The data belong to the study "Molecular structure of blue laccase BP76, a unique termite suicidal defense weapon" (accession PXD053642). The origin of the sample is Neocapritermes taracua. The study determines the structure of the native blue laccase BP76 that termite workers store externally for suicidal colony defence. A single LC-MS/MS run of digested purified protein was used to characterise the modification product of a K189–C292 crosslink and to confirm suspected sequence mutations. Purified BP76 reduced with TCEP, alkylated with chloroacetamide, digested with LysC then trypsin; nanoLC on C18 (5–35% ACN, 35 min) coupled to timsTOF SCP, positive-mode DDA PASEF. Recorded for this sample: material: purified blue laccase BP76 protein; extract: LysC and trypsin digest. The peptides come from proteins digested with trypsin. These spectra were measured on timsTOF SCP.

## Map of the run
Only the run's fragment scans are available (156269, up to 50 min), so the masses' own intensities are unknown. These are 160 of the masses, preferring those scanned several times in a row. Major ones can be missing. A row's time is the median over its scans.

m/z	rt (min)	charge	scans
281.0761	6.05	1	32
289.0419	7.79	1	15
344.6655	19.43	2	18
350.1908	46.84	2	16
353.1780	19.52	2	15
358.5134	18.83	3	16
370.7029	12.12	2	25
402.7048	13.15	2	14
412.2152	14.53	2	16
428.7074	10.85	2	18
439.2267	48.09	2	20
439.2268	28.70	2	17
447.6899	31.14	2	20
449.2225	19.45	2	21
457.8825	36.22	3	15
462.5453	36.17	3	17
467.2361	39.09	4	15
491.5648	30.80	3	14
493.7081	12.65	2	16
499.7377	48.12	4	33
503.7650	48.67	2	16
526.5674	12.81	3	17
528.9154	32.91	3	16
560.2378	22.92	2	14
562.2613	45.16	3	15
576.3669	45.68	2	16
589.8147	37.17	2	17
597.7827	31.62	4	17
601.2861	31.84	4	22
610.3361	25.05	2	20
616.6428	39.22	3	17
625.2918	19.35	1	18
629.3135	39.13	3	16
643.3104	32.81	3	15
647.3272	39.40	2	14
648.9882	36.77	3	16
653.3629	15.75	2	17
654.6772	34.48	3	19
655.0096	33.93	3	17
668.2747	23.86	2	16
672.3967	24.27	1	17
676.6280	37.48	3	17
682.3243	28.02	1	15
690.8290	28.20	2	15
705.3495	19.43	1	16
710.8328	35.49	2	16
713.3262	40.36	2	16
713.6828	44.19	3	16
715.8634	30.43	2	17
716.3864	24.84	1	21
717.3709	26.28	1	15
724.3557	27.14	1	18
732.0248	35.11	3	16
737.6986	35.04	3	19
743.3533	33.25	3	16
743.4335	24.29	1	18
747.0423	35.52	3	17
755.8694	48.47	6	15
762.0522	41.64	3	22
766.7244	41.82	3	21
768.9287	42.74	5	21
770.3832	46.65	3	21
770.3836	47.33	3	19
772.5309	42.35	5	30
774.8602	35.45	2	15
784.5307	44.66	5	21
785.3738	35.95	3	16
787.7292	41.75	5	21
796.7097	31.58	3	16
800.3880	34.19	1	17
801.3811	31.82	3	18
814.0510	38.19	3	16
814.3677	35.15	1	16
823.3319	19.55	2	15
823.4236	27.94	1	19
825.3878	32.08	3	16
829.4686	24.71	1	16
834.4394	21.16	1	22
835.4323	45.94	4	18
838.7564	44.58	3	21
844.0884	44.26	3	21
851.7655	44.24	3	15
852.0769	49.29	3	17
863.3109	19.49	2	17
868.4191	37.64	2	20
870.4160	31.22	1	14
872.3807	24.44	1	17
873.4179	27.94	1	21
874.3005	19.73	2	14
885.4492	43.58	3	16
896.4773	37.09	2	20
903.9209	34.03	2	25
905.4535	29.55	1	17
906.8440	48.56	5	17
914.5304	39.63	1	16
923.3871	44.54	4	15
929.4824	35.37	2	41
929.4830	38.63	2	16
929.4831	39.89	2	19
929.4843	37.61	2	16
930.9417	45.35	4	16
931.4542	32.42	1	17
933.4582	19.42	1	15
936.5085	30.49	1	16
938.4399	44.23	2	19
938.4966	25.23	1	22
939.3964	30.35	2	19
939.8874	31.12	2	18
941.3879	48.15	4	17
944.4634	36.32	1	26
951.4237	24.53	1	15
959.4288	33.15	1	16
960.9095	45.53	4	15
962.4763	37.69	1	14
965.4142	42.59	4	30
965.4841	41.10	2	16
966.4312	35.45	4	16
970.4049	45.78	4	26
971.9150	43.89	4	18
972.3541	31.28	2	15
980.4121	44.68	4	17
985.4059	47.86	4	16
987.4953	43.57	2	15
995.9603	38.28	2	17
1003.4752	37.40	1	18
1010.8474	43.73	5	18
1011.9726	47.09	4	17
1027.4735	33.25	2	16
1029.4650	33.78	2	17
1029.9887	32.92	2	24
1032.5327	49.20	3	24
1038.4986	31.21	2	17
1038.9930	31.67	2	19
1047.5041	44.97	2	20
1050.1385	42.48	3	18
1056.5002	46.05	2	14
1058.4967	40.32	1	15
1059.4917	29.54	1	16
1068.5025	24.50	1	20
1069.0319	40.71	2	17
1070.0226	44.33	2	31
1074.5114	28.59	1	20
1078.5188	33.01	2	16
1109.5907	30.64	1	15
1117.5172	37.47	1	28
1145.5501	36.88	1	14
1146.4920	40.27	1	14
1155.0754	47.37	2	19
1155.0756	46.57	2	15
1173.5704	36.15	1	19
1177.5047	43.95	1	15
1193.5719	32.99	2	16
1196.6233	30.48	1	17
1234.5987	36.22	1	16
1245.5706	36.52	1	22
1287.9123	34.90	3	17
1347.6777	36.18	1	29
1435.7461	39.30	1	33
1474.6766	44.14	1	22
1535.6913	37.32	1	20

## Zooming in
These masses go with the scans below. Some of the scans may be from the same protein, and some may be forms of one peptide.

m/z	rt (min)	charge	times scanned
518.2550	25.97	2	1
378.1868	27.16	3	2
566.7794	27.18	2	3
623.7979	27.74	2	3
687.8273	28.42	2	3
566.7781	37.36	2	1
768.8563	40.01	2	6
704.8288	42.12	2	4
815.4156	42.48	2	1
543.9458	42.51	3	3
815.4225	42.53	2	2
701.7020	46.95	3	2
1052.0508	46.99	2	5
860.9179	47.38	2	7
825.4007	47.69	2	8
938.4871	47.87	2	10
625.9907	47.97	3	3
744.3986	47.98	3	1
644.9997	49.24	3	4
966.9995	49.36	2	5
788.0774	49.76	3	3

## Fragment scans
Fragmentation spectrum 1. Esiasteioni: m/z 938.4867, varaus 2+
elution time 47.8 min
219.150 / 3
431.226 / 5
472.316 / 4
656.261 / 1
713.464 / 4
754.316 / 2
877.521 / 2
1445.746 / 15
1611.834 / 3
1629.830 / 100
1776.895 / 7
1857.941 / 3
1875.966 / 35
Call: VFPSPDEEVYQLALLR
How sure: fairly confident
Other candidates: none
Protein: Laccase BP76 (A0A0S3AND7, Neocapritermes taracua)
Assignments:
- 219.15: a_2
- 431.23: b_4
- 472.32: y_4
- 713.46: y_6
- 1445.75: y_12
- 1611.83: y_14-H2O
- 1629.83: y_14
- 1776.90: y_15
- 1875.97: prec

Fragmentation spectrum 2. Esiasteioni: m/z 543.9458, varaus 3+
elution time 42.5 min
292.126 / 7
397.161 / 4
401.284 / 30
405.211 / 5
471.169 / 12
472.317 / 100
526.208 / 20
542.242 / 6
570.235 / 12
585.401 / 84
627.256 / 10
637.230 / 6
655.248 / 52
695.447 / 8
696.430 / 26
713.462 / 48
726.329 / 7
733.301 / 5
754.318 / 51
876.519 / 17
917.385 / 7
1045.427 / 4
Call: PSPDEEVYQLALLR
How sure: confident
Other candidates: none
Protein: Laccase BP76 (A0A0S3AND7, Neocapritermes taracua)
Assignments:
- 292.13: internal YQ
- 397.16: b_4
- 401.28: y_3
- 405.21: internal YQL
- 471.17: internal PDEE
- 472.32: y_4
- 526.21: b_5
- 570.24: internal PDEEV
- 585.40: y_5
- 627.26: a_6
- 637.23: b_6-H2O
- 655.25: b_6
- 696.43: y_6-NH3
- 713.46: y_6
- 754.32: b_7
- 876.52: y_7
- 917.39: b_8
- 1045.43: b_9

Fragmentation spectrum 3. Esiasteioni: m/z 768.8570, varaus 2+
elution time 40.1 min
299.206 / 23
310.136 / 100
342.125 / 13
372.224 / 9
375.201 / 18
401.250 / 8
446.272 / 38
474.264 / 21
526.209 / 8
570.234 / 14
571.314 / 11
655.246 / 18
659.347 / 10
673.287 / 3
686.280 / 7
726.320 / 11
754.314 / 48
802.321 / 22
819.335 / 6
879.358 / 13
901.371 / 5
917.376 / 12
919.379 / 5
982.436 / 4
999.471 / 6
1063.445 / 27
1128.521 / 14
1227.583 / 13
Call: GLGVFPSPDEEVYQ
How sure: fairly confident
Other candidates: none
Protein: Laccase BP76 (A0A0S3AND7, Neocapritermes taracua)
Assignments:
- 310.14: y_2
- 342.13: internal PDE
- 446.27: a_5
- 474.26: b_5
- 526.21: internal PSPDE
- 570.23: internal PDEEV
- 571.31: b_6
- 655.25: internal PSPDEE
- 879.36: y_7
- 999.47: b_10
- 1063.45: y_9
- 1128.52: b_11
- 1227.58: b_12

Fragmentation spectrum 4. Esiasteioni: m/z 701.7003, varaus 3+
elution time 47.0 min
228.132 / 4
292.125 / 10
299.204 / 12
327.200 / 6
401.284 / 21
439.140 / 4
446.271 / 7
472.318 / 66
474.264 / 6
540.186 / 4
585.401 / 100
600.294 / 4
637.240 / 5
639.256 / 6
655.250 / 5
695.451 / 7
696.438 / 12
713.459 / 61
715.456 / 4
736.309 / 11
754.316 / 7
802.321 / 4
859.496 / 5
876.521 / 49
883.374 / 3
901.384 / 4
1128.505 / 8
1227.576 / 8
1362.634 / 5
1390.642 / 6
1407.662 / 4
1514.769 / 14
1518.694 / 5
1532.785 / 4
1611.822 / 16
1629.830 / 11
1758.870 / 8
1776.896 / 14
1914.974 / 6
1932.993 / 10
Compared with scan 1, this peptide measures about 227.12 Da heavier. Recurring here: scan 1's y_4, y_6, y_14 and y_15.
Call: GLGVFPSPDEEVYQLALLR
How sure: confident
Other candidates: none
Protein: Laccase BP76 (A0A0S3AND7, Neocapritermes taracua)
Assignments:
- 228.13: b_3
- 292.13: internal YQ
- 299.20: a_4
- 327.20: b_4
- 401.28: y_3
- 446.27: a_5
- 472.32: y_4
- 474.26: b_5
- 585.40: y_5
- 655.25: internal PSPDEE
- 696.44: y_6-NH3
- 713.46: y_6
- 859.50: y_7-NH3
- 876.52: y_7
- 1128.51: b_11
- 1227.58: b_12
- 1390.64: b_13
- 1514.77: y_13-H2O
- 1518.69: b_14
- 1532.79: y_13
- 1611.82: y_14-H2O
- 1629.83: y_14
- 1758.87: y_15-H2O
- 1776.90: y_15
- 1914.97: y_17-H2O
- 1932.99: y_17

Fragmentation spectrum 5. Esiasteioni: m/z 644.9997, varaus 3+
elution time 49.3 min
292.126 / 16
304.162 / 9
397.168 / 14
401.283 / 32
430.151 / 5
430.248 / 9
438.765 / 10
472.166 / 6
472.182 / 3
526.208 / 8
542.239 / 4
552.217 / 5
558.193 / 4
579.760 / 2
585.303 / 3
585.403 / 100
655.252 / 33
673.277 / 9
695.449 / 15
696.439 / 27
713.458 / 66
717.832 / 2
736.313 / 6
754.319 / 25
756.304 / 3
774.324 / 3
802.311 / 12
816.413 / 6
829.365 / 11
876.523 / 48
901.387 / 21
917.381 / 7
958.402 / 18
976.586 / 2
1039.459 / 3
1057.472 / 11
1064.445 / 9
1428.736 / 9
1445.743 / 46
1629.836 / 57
Against scan 1, the neutral mass is about 57.02 Da heavier. Shared peaks include that scan's y_6, y_12 and y_14.
Call: GVFPSPDEEVYQLALLR
How sure: confident
Other candidates: none
Protein: Laccase BP76 (A0A0S3AND7, Neocapritermes taracua)
Assignments:
- 292.13: internal YQ
- 304.16: b_3
- 397.17: internal PSPD
- 401.28: y_3
- 430.25: y_7-NH3 2+
- 438.77: y_7 2+
- 526.21: internal PSPDE
- 585.30: b_6
- 585.40: y_5
- 655.25: internal PSPDEE
- 696.44: y_6-NH3
- 713.46: y_6
- 829.37: b_8
- 876.52: y_7
- 958.40: b_9
- 1039.46: b_10-H2O
- 1057.47: b_10
- 1428.74: y_12-NH3
- 1445.74: y_12
- 1629.84: y_14

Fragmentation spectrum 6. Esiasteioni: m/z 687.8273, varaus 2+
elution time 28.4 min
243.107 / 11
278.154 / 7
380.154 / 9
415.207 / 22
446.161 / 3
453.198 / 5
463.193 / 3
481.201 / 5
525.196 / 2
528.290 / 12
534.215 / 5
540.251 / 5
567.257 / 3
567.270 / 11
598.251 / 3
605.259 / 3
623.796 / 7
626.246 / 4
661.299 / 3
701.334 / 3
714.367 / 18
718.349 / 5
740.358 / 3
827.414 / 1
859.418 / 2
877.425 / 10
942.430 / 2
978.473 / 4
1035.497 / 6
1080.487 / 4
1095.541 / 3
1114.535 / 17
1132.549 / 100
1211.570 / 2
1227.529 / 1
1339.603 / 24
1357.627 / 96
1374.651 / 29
Call: QNPGTYWIHMK
How sure: confident
Other candidates: none
Protein: Laccase BP76 (A0A0S3AND7, Neocapritermes taracua)
Assignments:
- 243.11: b_2
- 278.15: y_2
- 380.15: b_4-NH3
- 415.21: y_3
- 481.20: b_5-NH3
- 528.29: y_4
- 540.25: b_9-H2O 2+
- 623.80: y_10 2+
- 714.37: y_5
- 718.35: internal PGTYWI
- 877.43: y_6
- 942.43: b_8-H2O
- 978.47: y_7
- 1035.50: y_8
- 1080.49: b_9-NH3
- 1114.54: y_9-H2O
- 1132.55: y_9
- 1374.65: prec

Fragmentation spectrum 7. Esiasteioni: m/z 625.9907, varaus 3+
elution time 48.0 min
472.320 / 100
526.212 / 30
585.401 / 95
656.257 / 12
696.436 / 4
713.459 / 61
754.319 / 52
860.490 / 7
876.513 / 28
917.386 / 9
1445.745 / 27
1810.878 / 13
The same neutral mass as scan 1, in a different charge state and at about the same time. Shared peaks include that scan's y_4, y_6 and y_12.
Call: VFPSPDEEVYQLALLR
How sure: fairly confident
Other candidates: none
Protein: Laccase BP76 (A0A0S3AND7, Neocapritermes taracua)
Assignments:
- 472.32: y_4
- 526.21: internal PSPDE
- 585.40: y_5
- 696.44: y_6-NH3
- 713.46: y_6
- 876.51: y_7
- 1445.75: y_12

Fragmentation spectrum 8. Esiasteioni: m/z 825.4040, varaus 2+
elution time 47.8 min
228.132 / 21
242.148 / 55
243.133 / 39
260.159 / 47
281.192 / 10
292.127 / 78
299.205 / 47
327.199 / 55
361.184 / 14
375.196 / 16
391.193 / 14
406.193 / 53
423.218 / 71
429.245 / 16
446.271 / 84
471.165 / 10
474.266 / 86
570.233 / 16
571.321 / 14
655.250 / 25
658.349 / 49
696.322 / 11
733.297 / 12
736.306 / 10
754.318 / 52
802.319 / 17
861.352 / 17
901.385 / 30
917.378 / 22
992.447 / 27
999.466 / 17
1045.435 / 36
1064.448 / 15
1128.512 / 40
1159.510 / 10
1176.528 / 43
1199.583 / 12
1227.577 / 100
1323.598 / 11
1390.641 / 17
Relative to scan 3, the neutral mass is about 113.09 Da heavier. The peaks in common include scan 3's b_5, b_6, b_10, b_11 and b_12. Shifted by that mass: scan 3's y_7 to 992.45 (y_8 here), y_9 to 1176.53 (y_10 here).
Call: GLGVFPSPDEEVYQL
How sure: fairly confident
Other candidates: none
Protein: Laccase BP76 (A0A0S3AND7, Neocapritermes taracua)
Assignments:
- 228.13: b_3
- 242.15: y_2-H2O
- 243.13: y_2-NH3
- 260.16: y_2
- 292.13: internal YQ
- 299.21: a_4
- 327.20: b_4
- 391.19: internal VYQ
- 406.19: y_3-NH3
- 423.22: y_3
- 446.27: a_5
- 471.17: internal PDEE
- 474.27: b_5
- 570.23: internal PDEEV
- 571.32: b_6
- 655.25: internal PSPDEE
- 658.35: b_7
- 733.30: internal PDEEVY
- 992.45: y_8
- 999.47: b_10
- 1128.51: b_11
- 1159.51: y_10-NH3
- 1176.53: y_10
- 1199.58: a_12
- 1227.58: b_12
- 1323.60: y_11
- 1390.64: b_13

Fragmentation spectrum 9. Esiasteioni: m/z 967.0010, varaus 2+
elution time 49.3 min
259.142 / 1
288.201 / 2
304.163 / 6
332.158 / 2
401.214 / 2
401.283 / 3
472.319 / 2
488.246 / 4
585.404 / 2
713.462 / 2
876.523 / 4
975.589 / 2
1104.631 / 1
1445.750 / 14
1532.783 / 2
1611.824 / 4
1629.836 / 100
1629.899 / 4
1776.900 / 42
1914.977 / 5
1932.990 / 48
Same neutral mass as scan 5, at another charge and at about the same time. Shared peaks include that scan's b_3, y_3, y_5, y_6, y_7, y_12 and y_14.
Call: GVFPSPDEEVYQLALLR
How sure: confident
Other candidates: none
Protein: Laccase BP76 (A0A0S3AND7, Neocapritermes taracua)
Assignments:
- 288.20: y_2
- 304.16: b_3
- 332.16: internal FPS
- 401.21: b_4
- 401.28: y_3
- 472.32: y_4
- 488.25: b_5
- 585.40: y_5
- 713.46: y_6
- 876.52: y_7
- 975.59: y_8
- 1104.63: y_9
- 1445.75: y_12
- 1532.78: y_13
- 1611.82: y_14-H2O
- 1629.84: y_14
- 1776.90: y_15
- 1932.99: prec

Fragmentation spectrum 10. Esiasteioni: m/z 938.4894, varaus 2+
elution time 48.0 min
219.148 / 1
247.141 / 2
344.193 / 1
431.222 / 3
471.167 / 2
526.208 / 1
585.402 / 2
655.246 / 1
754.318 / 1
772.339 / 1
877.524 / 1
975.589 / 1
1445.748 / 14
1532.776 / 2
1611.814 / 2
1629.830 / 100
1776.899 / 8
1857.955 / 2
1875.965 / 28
Same precursor as scan 1 and at about the same time. Shared peaks include scan 1's b_4, y_12, y_14 and y_15.
Call: VFPSPDEEVYQLALLR
How sure: fairly confident
Other candidates: none
Protein: Laccase BP76 (A0A0S3AND7, Neocapritermes taracua)
Assignments:
- 219.15: a_2
- 247.14: b_2
- 344.19: b_3
- 431.22: b_4
- 471.17: internal PDEE
- 526.21: internal PSPDE
- 585.40: y_5
- 655.25: internal PSPDEE
- 772.34: b_7
- 975.59: y_8
- 1445.75: y_12
- 1532.78: y_13
- 1611.81: y_14-H2O
- 1629.83: y_14
- 1776.90: y_15
- 1875.97: prec

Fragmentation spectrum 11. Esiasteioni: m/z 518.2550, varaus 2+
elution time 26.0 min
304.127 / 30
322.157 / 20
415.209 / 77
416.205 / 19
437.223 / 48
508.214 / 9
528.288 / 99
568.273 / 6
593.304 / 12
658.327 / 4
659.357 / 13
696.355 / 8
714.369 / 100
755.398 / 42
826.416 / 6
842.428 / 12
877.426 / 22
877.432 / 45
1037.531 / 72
Relative to scan 6, the neutral mass is about 339.14 Da lighter. The peaks in common include scan 6's y_3, y_4, y_5 and y_6.
Call: GTYWIHMK
How sure: confident
Other candidates: none
Protein: Laccase BP76 (A0A0S3AND7, Neocapritermes taracua)
Assignments:
- 304.13: b_3-H2O
- 415.21: y_3
- 437.22: internal WIH
- 508.21: b_4
- 528.29: y_4
- 714.37: y_5
- 877.43: y_6

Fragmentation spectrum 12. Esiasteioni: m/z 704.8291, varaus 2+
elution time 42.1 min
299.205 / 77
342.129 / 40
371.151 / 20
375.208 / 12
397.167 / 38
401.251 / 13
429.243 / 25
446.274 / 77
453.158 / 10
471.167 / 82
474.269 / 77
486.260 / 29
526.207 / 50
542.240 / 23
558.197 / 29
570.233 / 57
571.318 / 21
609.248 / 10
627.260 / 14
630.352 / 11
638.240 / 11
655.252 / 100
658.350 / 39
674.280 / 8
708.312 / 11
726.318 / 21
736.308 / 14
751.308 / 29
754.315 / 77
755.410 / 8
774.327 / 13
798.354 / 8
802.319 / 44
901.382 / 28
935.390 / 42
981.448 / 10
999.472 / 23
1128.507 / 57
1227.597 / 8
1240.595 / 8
Against scan 3, the neutral mass is about 128.06 Da lighter. Recurring here: scan 3's b_5, b_6, b_10, b_11 and b_12. Shifted by that mass: that scan's y_7 to 751.31 (y_6 here), y_9 to 935.39 (y_8 here).
Call: GLGVFPSPDEEVY
How sure: confident
Other candidates: none
Protein: Laccase BP76 (A0A0S3AND7, Neocapritermes taracua)
Assignments:
- 342.13: internal PDE
- 397.17: internal PSPD
- 446.27: a_5
- 471.17: internal PDEE
- 474.27: b_5
- 526.21: internal PSPDE
- 570.23: internal PDEEV
- 571.32: b_6
- 630.35: a_7
- 655.25: internal PSPDEE
- 658.35: b_7
- 751.31: y_6
- 755.41: b_8
- 935.39: y_8
- 981.45: b_10-H2O
- 999.47: b_10
- 1128.51: b_11
- 1227.60: b_12

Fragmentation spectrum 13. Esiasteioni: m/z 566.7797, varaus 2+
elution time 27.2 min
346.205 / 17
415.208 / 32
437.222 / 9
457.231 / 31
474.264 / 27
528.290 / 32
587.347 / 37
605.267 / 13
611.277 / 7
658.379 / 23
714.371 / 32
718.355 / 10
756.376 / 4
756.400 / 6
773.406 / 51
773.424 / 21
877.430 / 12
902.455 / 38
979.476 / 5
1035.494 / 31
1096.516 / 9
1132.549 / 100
Relative to scan 11, the neutral mass is about 97.05 Da heavier. Recurring here: scan 11's y_3, y_4, y_5 and y_6. Moved by the same mass: that scan's b_4 to 605.27 (b_5 here).
Call: PGTYWIHMK
How sure: confident
Other candidates: none
Protein: Laccase BP76 (A0A0S3AND7, Neocapritermes taracua)
Assignments:
- 415.21: y_3
- 437.22: internal WIH
- 528.29: y_4
- 605.27: b_5
- 714.37: y_5
- 718.36: b_6
- 877.43: y_6
- 1035.49: y_8
- 1132.55: prec

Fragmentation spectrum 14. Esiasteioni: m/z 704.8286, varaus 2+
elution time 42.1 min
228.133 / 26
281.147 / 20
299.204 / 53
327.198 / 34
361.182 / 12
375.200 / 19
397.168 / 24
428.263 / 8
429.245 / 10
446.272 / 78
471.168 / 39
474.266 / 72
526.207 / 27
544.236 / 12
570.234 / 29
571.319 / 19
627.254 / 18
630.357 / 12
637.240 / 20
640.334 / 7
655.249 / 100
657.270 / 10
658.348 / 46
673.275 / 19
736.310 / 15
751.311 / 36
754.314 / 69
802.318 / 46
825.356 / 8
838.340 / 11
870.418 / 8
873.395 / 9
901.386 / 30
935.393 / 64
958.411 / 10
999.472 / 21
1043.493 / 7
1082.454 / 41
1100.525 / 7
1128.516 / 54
The same precursor as scan 12 and at about the same time. Shared peaks include that scan's b_5, b_6, b_7, b_10, b_11, y_6 and y_8.
Call: GLGVFPSPDEEVY
How sure: confident
Other candidates: none
Protein: Laccase BP76 (A0A0S3AND7, Neocapritermes taracua)
Assignments:
- 228.13: b_3
- 281.15: y_2
- 299.20: a_4
- 327.20: b_4
- 397.17: internal PSPD
- 446.27: a_5
- 471.17: internal PDEE
- 474.27: b_5
- 526.21: internal PSPDE
- 570.23: internal PDEEV
- 571.32: b_6
- 630.36: a_7
- 640.33: b_7-H2O
- 655.25: internal PSPDEE
- 658.35: b_7
- 751.31: y_6
- 838.34: y_7
- 870.42: b_9
- 935.39: y_8
- 999.47: b_10
- 1082.45: y_9
- 1100.53: a_11
- 1128.52: b_11

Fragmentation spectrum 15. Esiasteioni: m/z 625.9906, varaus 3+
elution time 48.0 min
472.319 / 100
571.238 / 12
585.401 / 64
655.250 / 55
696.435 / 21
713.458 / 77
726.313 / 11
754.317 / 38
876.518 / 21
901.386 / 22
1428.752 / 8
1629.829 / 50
Same precursor as scan 7 and at about the same time. The peaks in common include scan 7's y_4, y_5, y_6 and y_7.
Call: VFPSPDEEVYQLALLR
How sure: fairly confident
Other candidates: none
Protein: Laccase BP76 (A0A0S3AND7, Neocapritermes taracua)
Assignments:
- 472.32: y_4
- 585.40: y_5
- 655.25: internal PSPDEE
- 696.44: y_6-NH3
- 713.46: y_6
- 876.52: y_7
- 901.39: b_8
- 1629.83: y_14

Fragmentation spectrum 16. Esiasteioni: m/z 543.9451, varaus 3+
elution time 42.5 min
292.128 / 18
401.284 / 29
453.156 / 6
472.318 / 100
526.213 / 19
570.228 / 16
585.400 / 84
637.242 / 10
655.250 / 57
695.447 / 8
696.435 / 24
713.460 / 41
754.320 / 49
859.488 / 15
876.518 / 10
The same precursor as scan 2 and at about the same time. Recurring here: that scan's b_5, b_6, b_7, y_3, y_4, y_5, y_6 and y_7.
Call: PSPDEEVYQLALLR
How sure: confident
Other candidates: none
Protein: Laccase BP76 (A0A0S3AND7, Neocapritermes taracua)
Assignments:
- 292.13: internal YQ
- 401.28: y_3
- 472.32: y_4
- 526.21: b_5
- 585.40: y_5
- 637.24: b_6-H2O
- 655.25: b_6
- 696.44: y_6-NH3
- 713.46: y_6
- 754.32: b_7
- 859.49: y_7-NH3
- 876.52: y_7

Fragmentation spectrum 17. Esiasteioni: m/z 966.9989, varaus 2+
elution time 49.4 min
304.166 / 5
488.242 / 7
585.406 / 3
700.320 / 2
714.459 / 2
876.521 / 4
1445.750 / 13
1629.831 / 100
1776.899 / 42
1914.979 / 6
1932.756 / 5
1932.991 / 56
Same precursor as scan 9 and at about the same time. Shared peaks include scan 9's b_3, b_5, y_5, y_7, y_12, y_14 and y_15.
Call: GVFPSPDEEVYQLALLR
How sure: fairly confident
Other candidates: none
Protein: Laccase BP76 (A0A0S3AND7, Neocapritermes taracua)
Assignments:
- 304.17: b_3
- 488.24: b_5
- 585.41: y_5
- 700.32: b_7
- 876.52: y_7
- 1445.75: y_12
- 1629.83: y_14
- 1776.90: y_15
- 1932.99: prec

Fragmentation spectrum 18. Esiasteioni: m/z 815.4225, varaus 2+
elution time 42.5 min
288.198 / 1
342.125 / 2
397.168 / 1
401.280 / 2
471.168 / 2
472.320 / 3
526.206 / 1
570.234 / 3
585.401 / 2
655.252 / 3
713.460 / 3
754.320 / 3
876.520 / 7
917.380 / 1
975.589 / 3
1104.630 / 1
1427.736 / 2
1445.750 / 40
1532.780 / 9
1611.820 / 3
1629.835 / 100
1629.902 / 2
The same neutral mass as scan 2, at another charge and at about the same time. Recurring here: that scan's b_6, b_7, b_8, y_3, y_4, y_5, y_6 and y_7.
Call: PSPDEEVYQLALLR
How sure: confident
Other candidates: none
Protein: Laccase BP76 (A0A0S3AND7, Neocapritermes taracua)
Assignments:
- 288.20: y_2
- 342.13: internal PDE
- 397.17: b_4
- 401.28: y_3
- 471.17: internal PDEE
- 472.32: y_4
- 526.21: b_5
- 570.23: internal PDEEV
- 585.40: y_5
- 655.25: b_6
- 713.46: y_6
- 754.32: b_7
- 876.52: y_7
- 917.38: b_8
- 975.59: y_8
- 1104.63: y_9
- 1427.74: y_12-H2O
- 1445.75: y_12
- 1532.78: y_13
- 1629.84: prec

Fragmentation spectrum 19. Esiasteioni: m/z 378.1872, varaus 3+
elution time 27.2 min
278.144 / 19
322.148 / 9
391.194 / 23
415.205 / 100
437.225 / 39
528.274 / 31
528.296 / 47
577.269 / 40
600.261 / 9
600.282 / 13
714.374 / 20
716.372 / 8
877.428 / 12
The same neutral mass as scan 13, at another charge and at about the same time. Recurring here: scan 13's y_3, y_4, y_5 and y_6.
Call: PGTYWIHMK
How sure: confident
Other candidates: none
Protein: Laccase BP76 (A0A0S3AND7, Neocapritermes taracua)
Assignments:
- 415.21: y_3
- 528.30: y_4
- 714.37: y_5
- 877.43: y_6

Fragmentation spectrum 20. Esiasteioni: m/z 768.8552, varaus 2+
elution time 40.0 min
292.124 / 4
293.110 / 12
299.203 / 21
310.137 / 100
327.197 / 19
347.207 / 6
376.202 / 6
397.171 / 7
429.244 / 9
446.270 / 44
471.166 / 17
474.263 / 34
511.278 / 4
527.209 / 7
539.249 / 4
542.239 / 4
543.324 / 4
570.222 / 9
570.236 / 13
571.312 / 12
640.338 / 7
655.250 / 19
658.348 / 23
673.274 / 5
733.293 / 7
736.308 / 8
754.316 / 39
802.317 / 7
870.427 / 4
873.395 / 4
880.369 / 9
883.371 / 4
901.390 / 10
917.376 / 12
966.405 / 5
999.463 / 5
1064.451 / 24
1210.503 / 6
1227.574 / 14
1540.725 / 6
Same precursor as scan 3 and at about the same time. The peaks in common include that scan's b_5, b_6, b_10, b_12 and y_2.
Call: GLGVFPSPDEEVYQ
How sure: confident
Other candidates: none
Protein: Laccase BP76 (A0A0S3AND7, Neocapritermes taracua)
Assignments:
- 292.12: y_2-H2O
- 293.11: y_2-NH3
- 299.20: a_4
- 310.14: y_2
- 327.20: b_4
- 446.27: a_5
- 471.17: internal PDEE
- 474.26: b_5
- 543.32: a_6
- 570.24: internal PDEEV
- 571.31: b_6
- 640.34: b_7-H2O
- 655.25: internal PSPDEE
- 658.35: b_7
- 733.29: internal PDEEVY
- 870.43: b_9
- 966.41: y_8
- 999.46: b_10
- 1210.50: y_10
- 1227.57: b_12

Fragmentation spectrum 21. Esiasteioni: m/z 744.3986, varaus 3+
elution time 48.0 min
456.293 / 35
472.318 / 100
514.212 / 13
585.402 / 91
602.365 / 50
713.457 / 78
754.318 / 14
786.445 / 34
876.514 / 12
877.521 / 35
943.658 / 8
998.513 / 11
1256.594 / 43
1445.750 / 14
Relative to scan 4, the neutral mass is about 128.09 Da heavier. Shared peaks include scan 4's y_4, y_5, y_6 and y_7. Shifted by that mass: scan 4's b_5 to 602.37 (b_6 here), b_11 to 1256.59 (b_12 here).
Call: KGLGVFPSPDEEVYQLALLR
How sure: fairly confident
Other candidates: none
Protein: Laccase BP76 (A0A0S3AND7, Neocapritermes taracua)
Assignments:
- 472.32: y_4
- 585.40: y_5
- 602.37: b_6
- 713.46: y_6
- 786.45: b_8
- 876.51: y_7
- 998.51: b_10
- 1256.59: b_12
- 1445.75: y_12

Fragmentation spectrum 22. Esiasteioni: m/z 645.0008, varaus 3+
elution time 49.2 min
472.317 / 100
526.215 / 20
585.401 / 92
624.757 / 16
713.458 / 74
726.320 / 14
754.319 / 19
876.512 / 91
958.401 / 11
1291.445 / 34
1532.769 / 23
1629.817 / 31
The same neutral mass as scan 17, at another charge and at about the same time. Recurring here: that scan's y_5, y_7 and y_14.
Call: GVFPSPDEEVYQLALLR
How sure: fairly confident
Other candidates: none
Protein: Laccase BP76 (A0A0S3AND7, Neocapritermes taracua)
Assignments:
- 472.32: y_4
- 585.40: y_5
- 713.46: y_6
- 876.51: y_7
- 958.40: b_9
- 1532.77: y_13
- 1629.82: y_14

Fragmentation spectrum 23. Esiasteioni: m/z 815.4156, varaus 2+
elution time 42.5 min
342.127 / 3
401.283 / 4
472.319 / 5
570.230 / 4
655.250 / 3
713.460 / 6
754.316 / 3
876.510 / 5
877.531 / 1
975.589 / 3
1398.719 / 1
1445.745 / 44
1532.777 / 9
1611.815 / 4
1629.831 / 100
The same neutral mass as scan 2, at another charge and at about the same time. Recurring here: that scan's b_6, b_7, y_3, y_4 and y_6.
Call: PSPDEEVYQLALLR
How sure: confident
Other candidates: none
Protein: Laccase BP76 (A0A0S3AND7, Neocapritermes taracua)
Assignments:
- 342.13: internal PDE
- 401.28: y_3
- 472.32: y_4
- 655.25: b_6
- 713.46: y_6
- 754.32: b_7
- 975.59: y_8
- 1445.75: y_12
- 1532.78: y_13
- 1629.83: prec

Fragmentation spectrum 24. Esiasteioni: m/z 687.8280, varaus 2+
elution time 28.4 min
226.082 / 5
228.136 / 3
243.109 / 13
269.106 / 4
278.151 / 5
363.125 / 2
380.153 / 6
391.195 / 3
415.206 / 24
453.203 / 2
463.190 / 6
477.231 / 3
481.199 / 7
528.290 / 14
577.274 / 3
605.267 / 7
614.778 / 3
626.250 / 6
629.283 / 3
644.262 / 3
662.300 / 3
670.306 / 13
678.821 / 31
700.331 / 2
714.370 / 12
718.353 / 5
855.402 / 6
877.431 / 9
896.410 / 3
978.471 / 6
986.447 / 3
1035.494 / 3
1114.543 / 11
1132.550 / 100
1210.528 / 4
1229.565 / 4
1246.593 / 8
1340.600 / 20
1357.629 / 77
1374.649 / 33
The same precursor as scan 6 and at about the same time. Recurring here: scan 6's y_2, y_3, y_4, y_5, y_6, y_7, y_8 and y_9.
Call: QNPGTYWIHMK
How sure: confident
Other candidates: none
Protein: Laccase BP76 (A0A0S3AND7, Neocapritermes taracua)
Assignments:
- 226.08: b_2-NH3
- 243.11: b_2
- 269.11: internal HM
- 278.15: y_2
- 380.15: b_4-NH3
- 415.21: y_3
- 481.20: b_5-NH3
- 528.29: y_4
- 605.27: internal PGTYW
- 614.78: b_10 2+
- 644.26: b_6-NH3
- 678.82: prec-H2O 2+
- 714.37: y_5
- 718.35: internal PGTYWI
- 877.43: y_6
- 978.47: y_7
- 1035.49: y_8
- 1114.54: y_9-H2O
- 1132.55: y_9
- 1210.53: b_10-H2O
- 1229.57: y_10-NH3
- 1246.59: y_10
- 1374.65: prec

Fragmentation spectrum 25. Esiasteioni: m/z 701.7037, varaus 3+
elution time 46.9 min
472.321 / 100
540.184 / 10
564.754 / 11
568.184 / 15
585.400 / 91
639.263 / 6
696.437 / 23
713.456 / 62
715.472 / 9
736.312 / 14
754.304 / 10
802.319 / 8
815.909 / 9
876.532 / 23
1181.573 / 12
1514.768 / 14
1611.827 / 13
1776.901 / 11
Same precursor as scan 4 and at about the same time. The peaks in common include scan 4's y_4, y_5, y_6, y_7 and y_15.
Call: GLGVFPSPDEEVYQLALLR
How sure: fairly confident
Other candidates: none
Protein: Laccase BP76 (A0A0S3AND7, Neocapritermes taracua)
Assignments:
- 472.32: y_4
- 585.40: y_5
- 696.44: y_6-NH3
- 713.46: y_6
- 876.53: y_7
- 1514.77: y_13-H2O
- 1611.83: y_14-H2O
- 1776.90: y_15

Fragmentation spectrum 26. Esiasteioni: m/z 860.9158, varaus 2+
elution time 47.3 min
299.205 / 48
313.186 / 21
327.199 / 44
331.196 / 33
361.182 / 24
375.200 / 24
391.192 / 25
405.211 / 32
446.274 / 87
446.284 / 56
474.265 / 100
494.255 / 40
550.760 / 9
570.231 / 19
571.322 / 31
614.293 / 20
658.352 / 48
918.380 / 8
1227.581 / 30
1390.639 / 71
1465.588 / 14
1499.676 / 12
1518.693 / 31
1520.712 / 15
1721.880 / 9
Relative to scan 8, the neutral mass is about 71.02 Da heavier. Shared peaks include that scan's b_4, b_5, b_6, b_7, b_12 and b_13.
Call: GLGVFPSPDEEVYQLA
How sure: fairly confident
Other candidates: none
Protein: Laccase BP76 (A0A0S3AND7, Neocapritermes taracua)
Assignments:
- 299.21: a_4
- 313.19: y_3-H2O
- 327.20: b_4
- 331.20: y_3
- 391.19: internal VYQ
- 405.21: internal YQL
- 446.27: a_5
- 474.27: b_5
- 494.26: y_4
- 570.23: internal PDEEV
- 571.32: b_6
- 658.35: b_7
- 1227.58: b_12
- 1390.64: b_13
- 1518.69: b_14

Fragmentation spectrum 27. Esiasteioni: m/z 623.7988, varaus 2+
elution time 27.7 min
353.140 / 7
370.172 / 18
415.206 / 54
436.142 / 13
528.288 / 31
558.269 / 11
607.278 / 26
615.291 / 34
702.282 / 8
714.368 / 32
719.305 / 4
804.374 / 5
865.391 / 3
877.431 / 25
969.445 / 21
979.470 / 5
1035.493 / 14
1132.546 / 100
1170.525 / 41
Compared with scan 13, this peptide measures about 114.04 Da heavier. Shared peaks include scan 13's y_3, y_4, y_5, y_6 and y_8. Moved by the same mass: scan 13's b_5 to 719.31 (b_6 here).
Call: NPGTYWIHMK
How sure: confident
Other candidates: none
Protein: Laccase BP76 (A0A0S3AND7, Neocapritermes taracua)
Assignments:
- 353.14: b_4-NH3
- 370.17: b_4
- 415.21: y_3
- 528.29: y_4
- 558.27: y_9-NH3 2+
- 615.29: prec-NH3 2+
- 702.28: b_6-NH3
- 714.37: y_5
- 719.31: b_6
- 877.43: y_6
- 969.45: b_8
- 1035.49: y_8
- 1132.55: y_9

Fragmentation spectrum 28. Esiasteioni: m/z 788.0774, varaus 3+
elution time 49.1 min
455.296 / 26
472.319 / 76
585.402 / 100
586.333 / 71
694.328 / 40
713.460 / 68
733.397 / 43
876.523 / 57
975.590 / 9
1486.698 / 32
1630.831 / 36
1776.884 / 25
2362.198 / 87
Against scan 21, the neutral mass is about 131.04 Da heavier. Recurring here: scan 21's y_4, y_5, y_6 and y_7. Shifted by that mass: scan 21's b_6 to 733.40 (b_7 here).
Call: MKGLGVFPSPDEEVYQLALLR
How sure: fairly confident
Other candidates: none
Protein: Laccase BP76 (A0A0S3AND7, Neocapritermes taracua)
Assignments:
- 455.30: y_4-NH3
- 472.32: y_4
- 585.40: y_5
- 586.33: b_6
- 694.33: b_13 2+
- 713.46: y_6
- 733.40: b_7
- 876.52: y_7
- 975.59: y_8
- 1486.70: b_14
- 1776.88: y_15

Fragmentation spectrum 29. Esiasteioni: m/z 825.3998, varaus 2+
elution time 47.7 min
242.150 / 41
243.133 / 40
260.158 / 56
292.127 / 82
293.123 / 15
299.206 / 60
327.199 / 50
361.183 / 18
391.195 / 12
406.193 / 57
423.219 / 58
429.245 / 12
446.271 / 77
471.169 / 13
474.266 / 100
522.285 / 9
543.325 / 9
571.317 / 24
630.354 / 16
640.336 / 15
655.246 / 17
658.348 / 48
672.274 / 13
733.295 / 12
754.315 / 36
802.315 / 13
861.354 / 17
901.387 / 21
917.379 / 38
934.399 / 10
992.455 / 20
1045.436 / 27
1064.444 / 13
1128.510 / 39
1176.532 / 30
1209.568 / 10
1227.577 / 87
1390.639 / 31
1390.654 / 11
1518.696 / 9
The same precursor as scan 8 and at about the same time. Shared peaks include that scan's b_7, b_11, b_12, b_13, y_2, y_3, y_8 and y_10.
Call: GLGVFPSPDEEVYQL
How sure: confident
Other candidates: none
Protein: Laccase BP76 (A0A0S3AND7, Neocapritermes taracua)
Assignments:
- 243.13: y_2-NH3
- 260.16: y_2
- 292.13: internal YQ
- 299.21: a_4
- 327.20: b_4
- 391.20: internal VYQ
- 406.19: y_3-NH3
- 423.22: y_3
- 446.27: a_5
- 471.17: internal PDEE
- 474.27: b_5
- 522.29: y_4
- 543.33: a_6
- 571.32: b_6
- 630.35: a_7
- 640.34: b_7-H2O
- 655.25: internal PSPDEE
- 658.35: b_7
- 733.30: internal PDEEVY
- 992.46: y_8
- 1128.51: b_11
- 1176.53: y_10
- 1209.57: b_12-H2O
- 1227.58: b_12
- 1390.64: b_13
- 1518.70: b_14

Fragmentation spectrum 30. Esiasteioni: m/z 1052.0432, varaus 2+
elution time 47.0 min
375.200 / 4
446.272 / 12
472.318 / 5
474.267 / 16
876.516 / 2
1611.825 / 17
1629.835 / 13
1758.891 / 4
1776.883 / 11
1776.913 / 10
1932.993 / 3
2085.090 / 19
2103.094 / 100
The same neutral mass as scan 4, in a different charge state and at about the same time. The peaks in common include that scan's b_5, y_4, y_7, y_14, y_15 and y_17.
Call: GLGVFPSPDEEVYQLALLR
How sure: fairly confident
Other candidates: none
Protein: Laccase BP76 (A0A0S3AND7, Neocapritermes taracua)
Assignments:
- 446.27: a_5
- 472.32: y_4
- 474.27: b_5
- 876.52: y_7
- 1611.83: y_14-H2O
- 1629.84: y_14
- 1758.89: y_15-H2O
- 1776.91: y_15
- 1932.99: y_17
- 2103.09: prec

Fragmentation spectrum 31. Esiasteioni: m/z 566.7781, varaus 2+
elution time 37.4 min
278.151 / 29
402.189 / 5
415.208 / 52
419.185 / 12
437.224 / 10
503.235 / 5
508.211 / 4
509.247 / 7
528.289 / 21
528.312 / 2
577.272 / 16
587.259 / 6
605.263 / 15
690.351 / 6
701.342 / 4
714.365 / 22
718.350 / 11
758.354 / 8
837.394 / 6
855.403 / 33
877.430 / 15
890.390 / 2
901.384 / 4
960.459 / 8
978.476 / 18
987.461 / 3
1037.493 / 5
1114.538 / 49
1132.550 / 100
The same neutral mass as scan 19, at another charge, but 10 min later. Shared peaks include scan 19's y_3, y_4, y_5 and y_6.
Call: PGTYWIHMK
How sure: confident
Other candidates: none
Protein: Laccase BP76 (A0A0S3AND7, Neocapritermes taracua)
Assignments:
- 278.15: y_2
- 415.21: y_3
- 419.19: b_4
- 437.22: internal WIH
- 508.21: internal GTYW
- 509.25: y_8-H2O 2+
- 528.29: y_4
- 577.27: a_5
- 587.26: b_5-H2O
- 605.26: b_5
- 690.35: a_6
- 714.37: y_5
- 718.35: b_6
- 837.39: b_7-H2O
- 855.40: b_7
- 877.43: y_6
- 960.46: y_7-H2O
- 978.48: y_7
- 1132.55: prec

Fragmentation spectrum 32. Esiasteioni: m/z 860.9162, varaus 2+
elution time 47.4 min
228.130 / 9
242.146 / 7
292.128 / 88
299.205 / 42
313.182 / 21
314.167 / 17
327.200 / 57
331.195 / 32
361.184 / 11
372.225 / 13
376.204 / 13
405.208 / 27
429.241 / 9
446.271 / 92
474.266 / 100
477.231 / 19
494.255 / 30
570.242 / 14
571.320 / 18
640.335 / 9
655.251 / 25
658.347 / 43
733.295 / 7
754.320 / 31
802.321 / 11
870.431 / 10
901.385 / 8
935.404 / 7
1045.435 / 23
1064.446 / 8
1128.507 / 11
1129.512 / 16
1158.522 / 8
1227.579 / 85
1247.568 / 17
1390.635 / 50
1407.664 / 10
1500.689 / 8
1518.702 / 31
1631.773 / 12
The same precursor as scan 26 and at about the same time. The peaks in common include that scan's b_5, b_6, b_7, b_12, b_13, b_14, y_3 and y_4.
Call: GLGVFPSPDEEVYQLA
How sure: confident
Other candidates: none
Protein: Laccase BP76 (A0A0S3AND7, Neocapritermes taracua)
Assignments:
- 228.13: b_3
- 242.15: internal QL
- 292.13: internal YQ
- 299.21: a_4
- 313.18: y_3-H2O
- 314.17: y_3-NH3
- 327.20: b_4
- 331.20: y_3
- 405.21: internal YQL
- 446.27: a_5
- 474.27: b_5
- 477.23: y_4-NH3
- 494.26: y_4
- 571.32: b_6
- 640.34: b_7-H2O
- 655.25: internal PSPDEE
- 658.35: b_7
- 733.30: internal PDEEVY
- 870.43: b_9
- 1128.51: b_11
- 1227.58: b_12
- 1247.57: y_11
- 1390.64: b_13
- 1500.69: b_14-H2O
- 1518.70: b_14
- 1631.77: b_15

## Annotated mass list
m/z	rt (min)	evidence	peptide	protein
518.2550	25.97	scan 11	GTYWIHMK	Laccase BP76 (A0A0S3AND7)
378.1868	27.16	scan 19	PGTYWIHMK	Laccase BP76 (A0A0S3AND7)
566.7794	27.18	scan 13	PGTYWIHMK	Laccase BP76 (A0A0S3AND7)
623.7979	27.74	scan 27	NPGTYWIHMK	Laccase BP76 (A0A0S3AND7)
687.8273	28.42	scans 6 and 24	QNPGTYWIHMK	Laccase BP76 (A0A0S3AND7)
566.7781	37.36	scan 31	PGTYWIHMK	Laccase BP76 (A0A0S3AND7)
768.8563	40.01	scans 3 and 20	GLGVFPSPDEEVYQ	Laccase BP76 (A0A0S3AND7)
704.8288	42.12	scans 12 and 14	GLGVFPSPDEEVY	Laccase BP76 (A0A0S3AND7)
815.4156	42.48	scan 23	PSPDEEVYQLALLR	Laccase BP76 (A0A0S3AND7)
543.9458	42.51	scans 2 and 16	PSPDEEVYQLALLR	Laccase BP76 (A0A0S3AND7)
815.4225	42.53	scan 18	PSPDEEVYQLALLR	Laccase BP76 (A0A0S3AND7)
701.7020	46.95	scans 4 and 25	GLGVFPSPDEEVYQLALLR	Laccase BP76 (A0A0S3AND7)
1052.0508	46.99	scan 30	GLGVFPSPDEEVYQLALLR	Laccase BP76 (A0A0S3AND7)
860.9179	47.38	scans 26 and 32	GLGVFPSPDEEVYQLA	Laccase BP76 (A0A0S3AND7)
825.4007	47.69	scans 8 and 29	GLGVFPSPDEEVYQL	Laccase BP76 (A0A0S3AND7)
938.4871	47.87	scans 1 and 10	VFPSPDEEVYQLALLR	Laccase BP76 (A0A0S3AND7)
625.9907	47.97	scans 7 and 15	VFPSPDEEVYQLALLR	Laccase BP76 (A0A0S3AND7)
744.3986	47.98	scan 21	KGLGVFPSPDEEVYQLALLR	Laccase BP76 (A0A0S3AND7)
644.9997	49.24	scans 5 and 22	GVFPSPDEEVYQLALLR	Laccase BP76 (A0A0S3AND7)
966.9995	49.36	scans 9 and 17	GVFPSPDEEVYQLALLR	Laccase BP76 (A0A0S3AND7)
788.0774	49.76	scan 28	MKGLGVFPSPDEEVYQLALLR	Laccase BP76 (A0A0S3AND7)

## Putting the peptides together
- Scans 1, 2, 3, 4, 5, 6, 7, 8, 9, 10, 11, 12, 13, 14, 15, 16, 17, 18, 19, 20, 21, 22, 23, 24, 25, 26, 27, 28, 29, 30, 31 and 32: 14 peptides of Laccase BP76 (A0A0S3AND7, Neocapritermes taracua). These scans cover residues 340-369 of its 657 residues.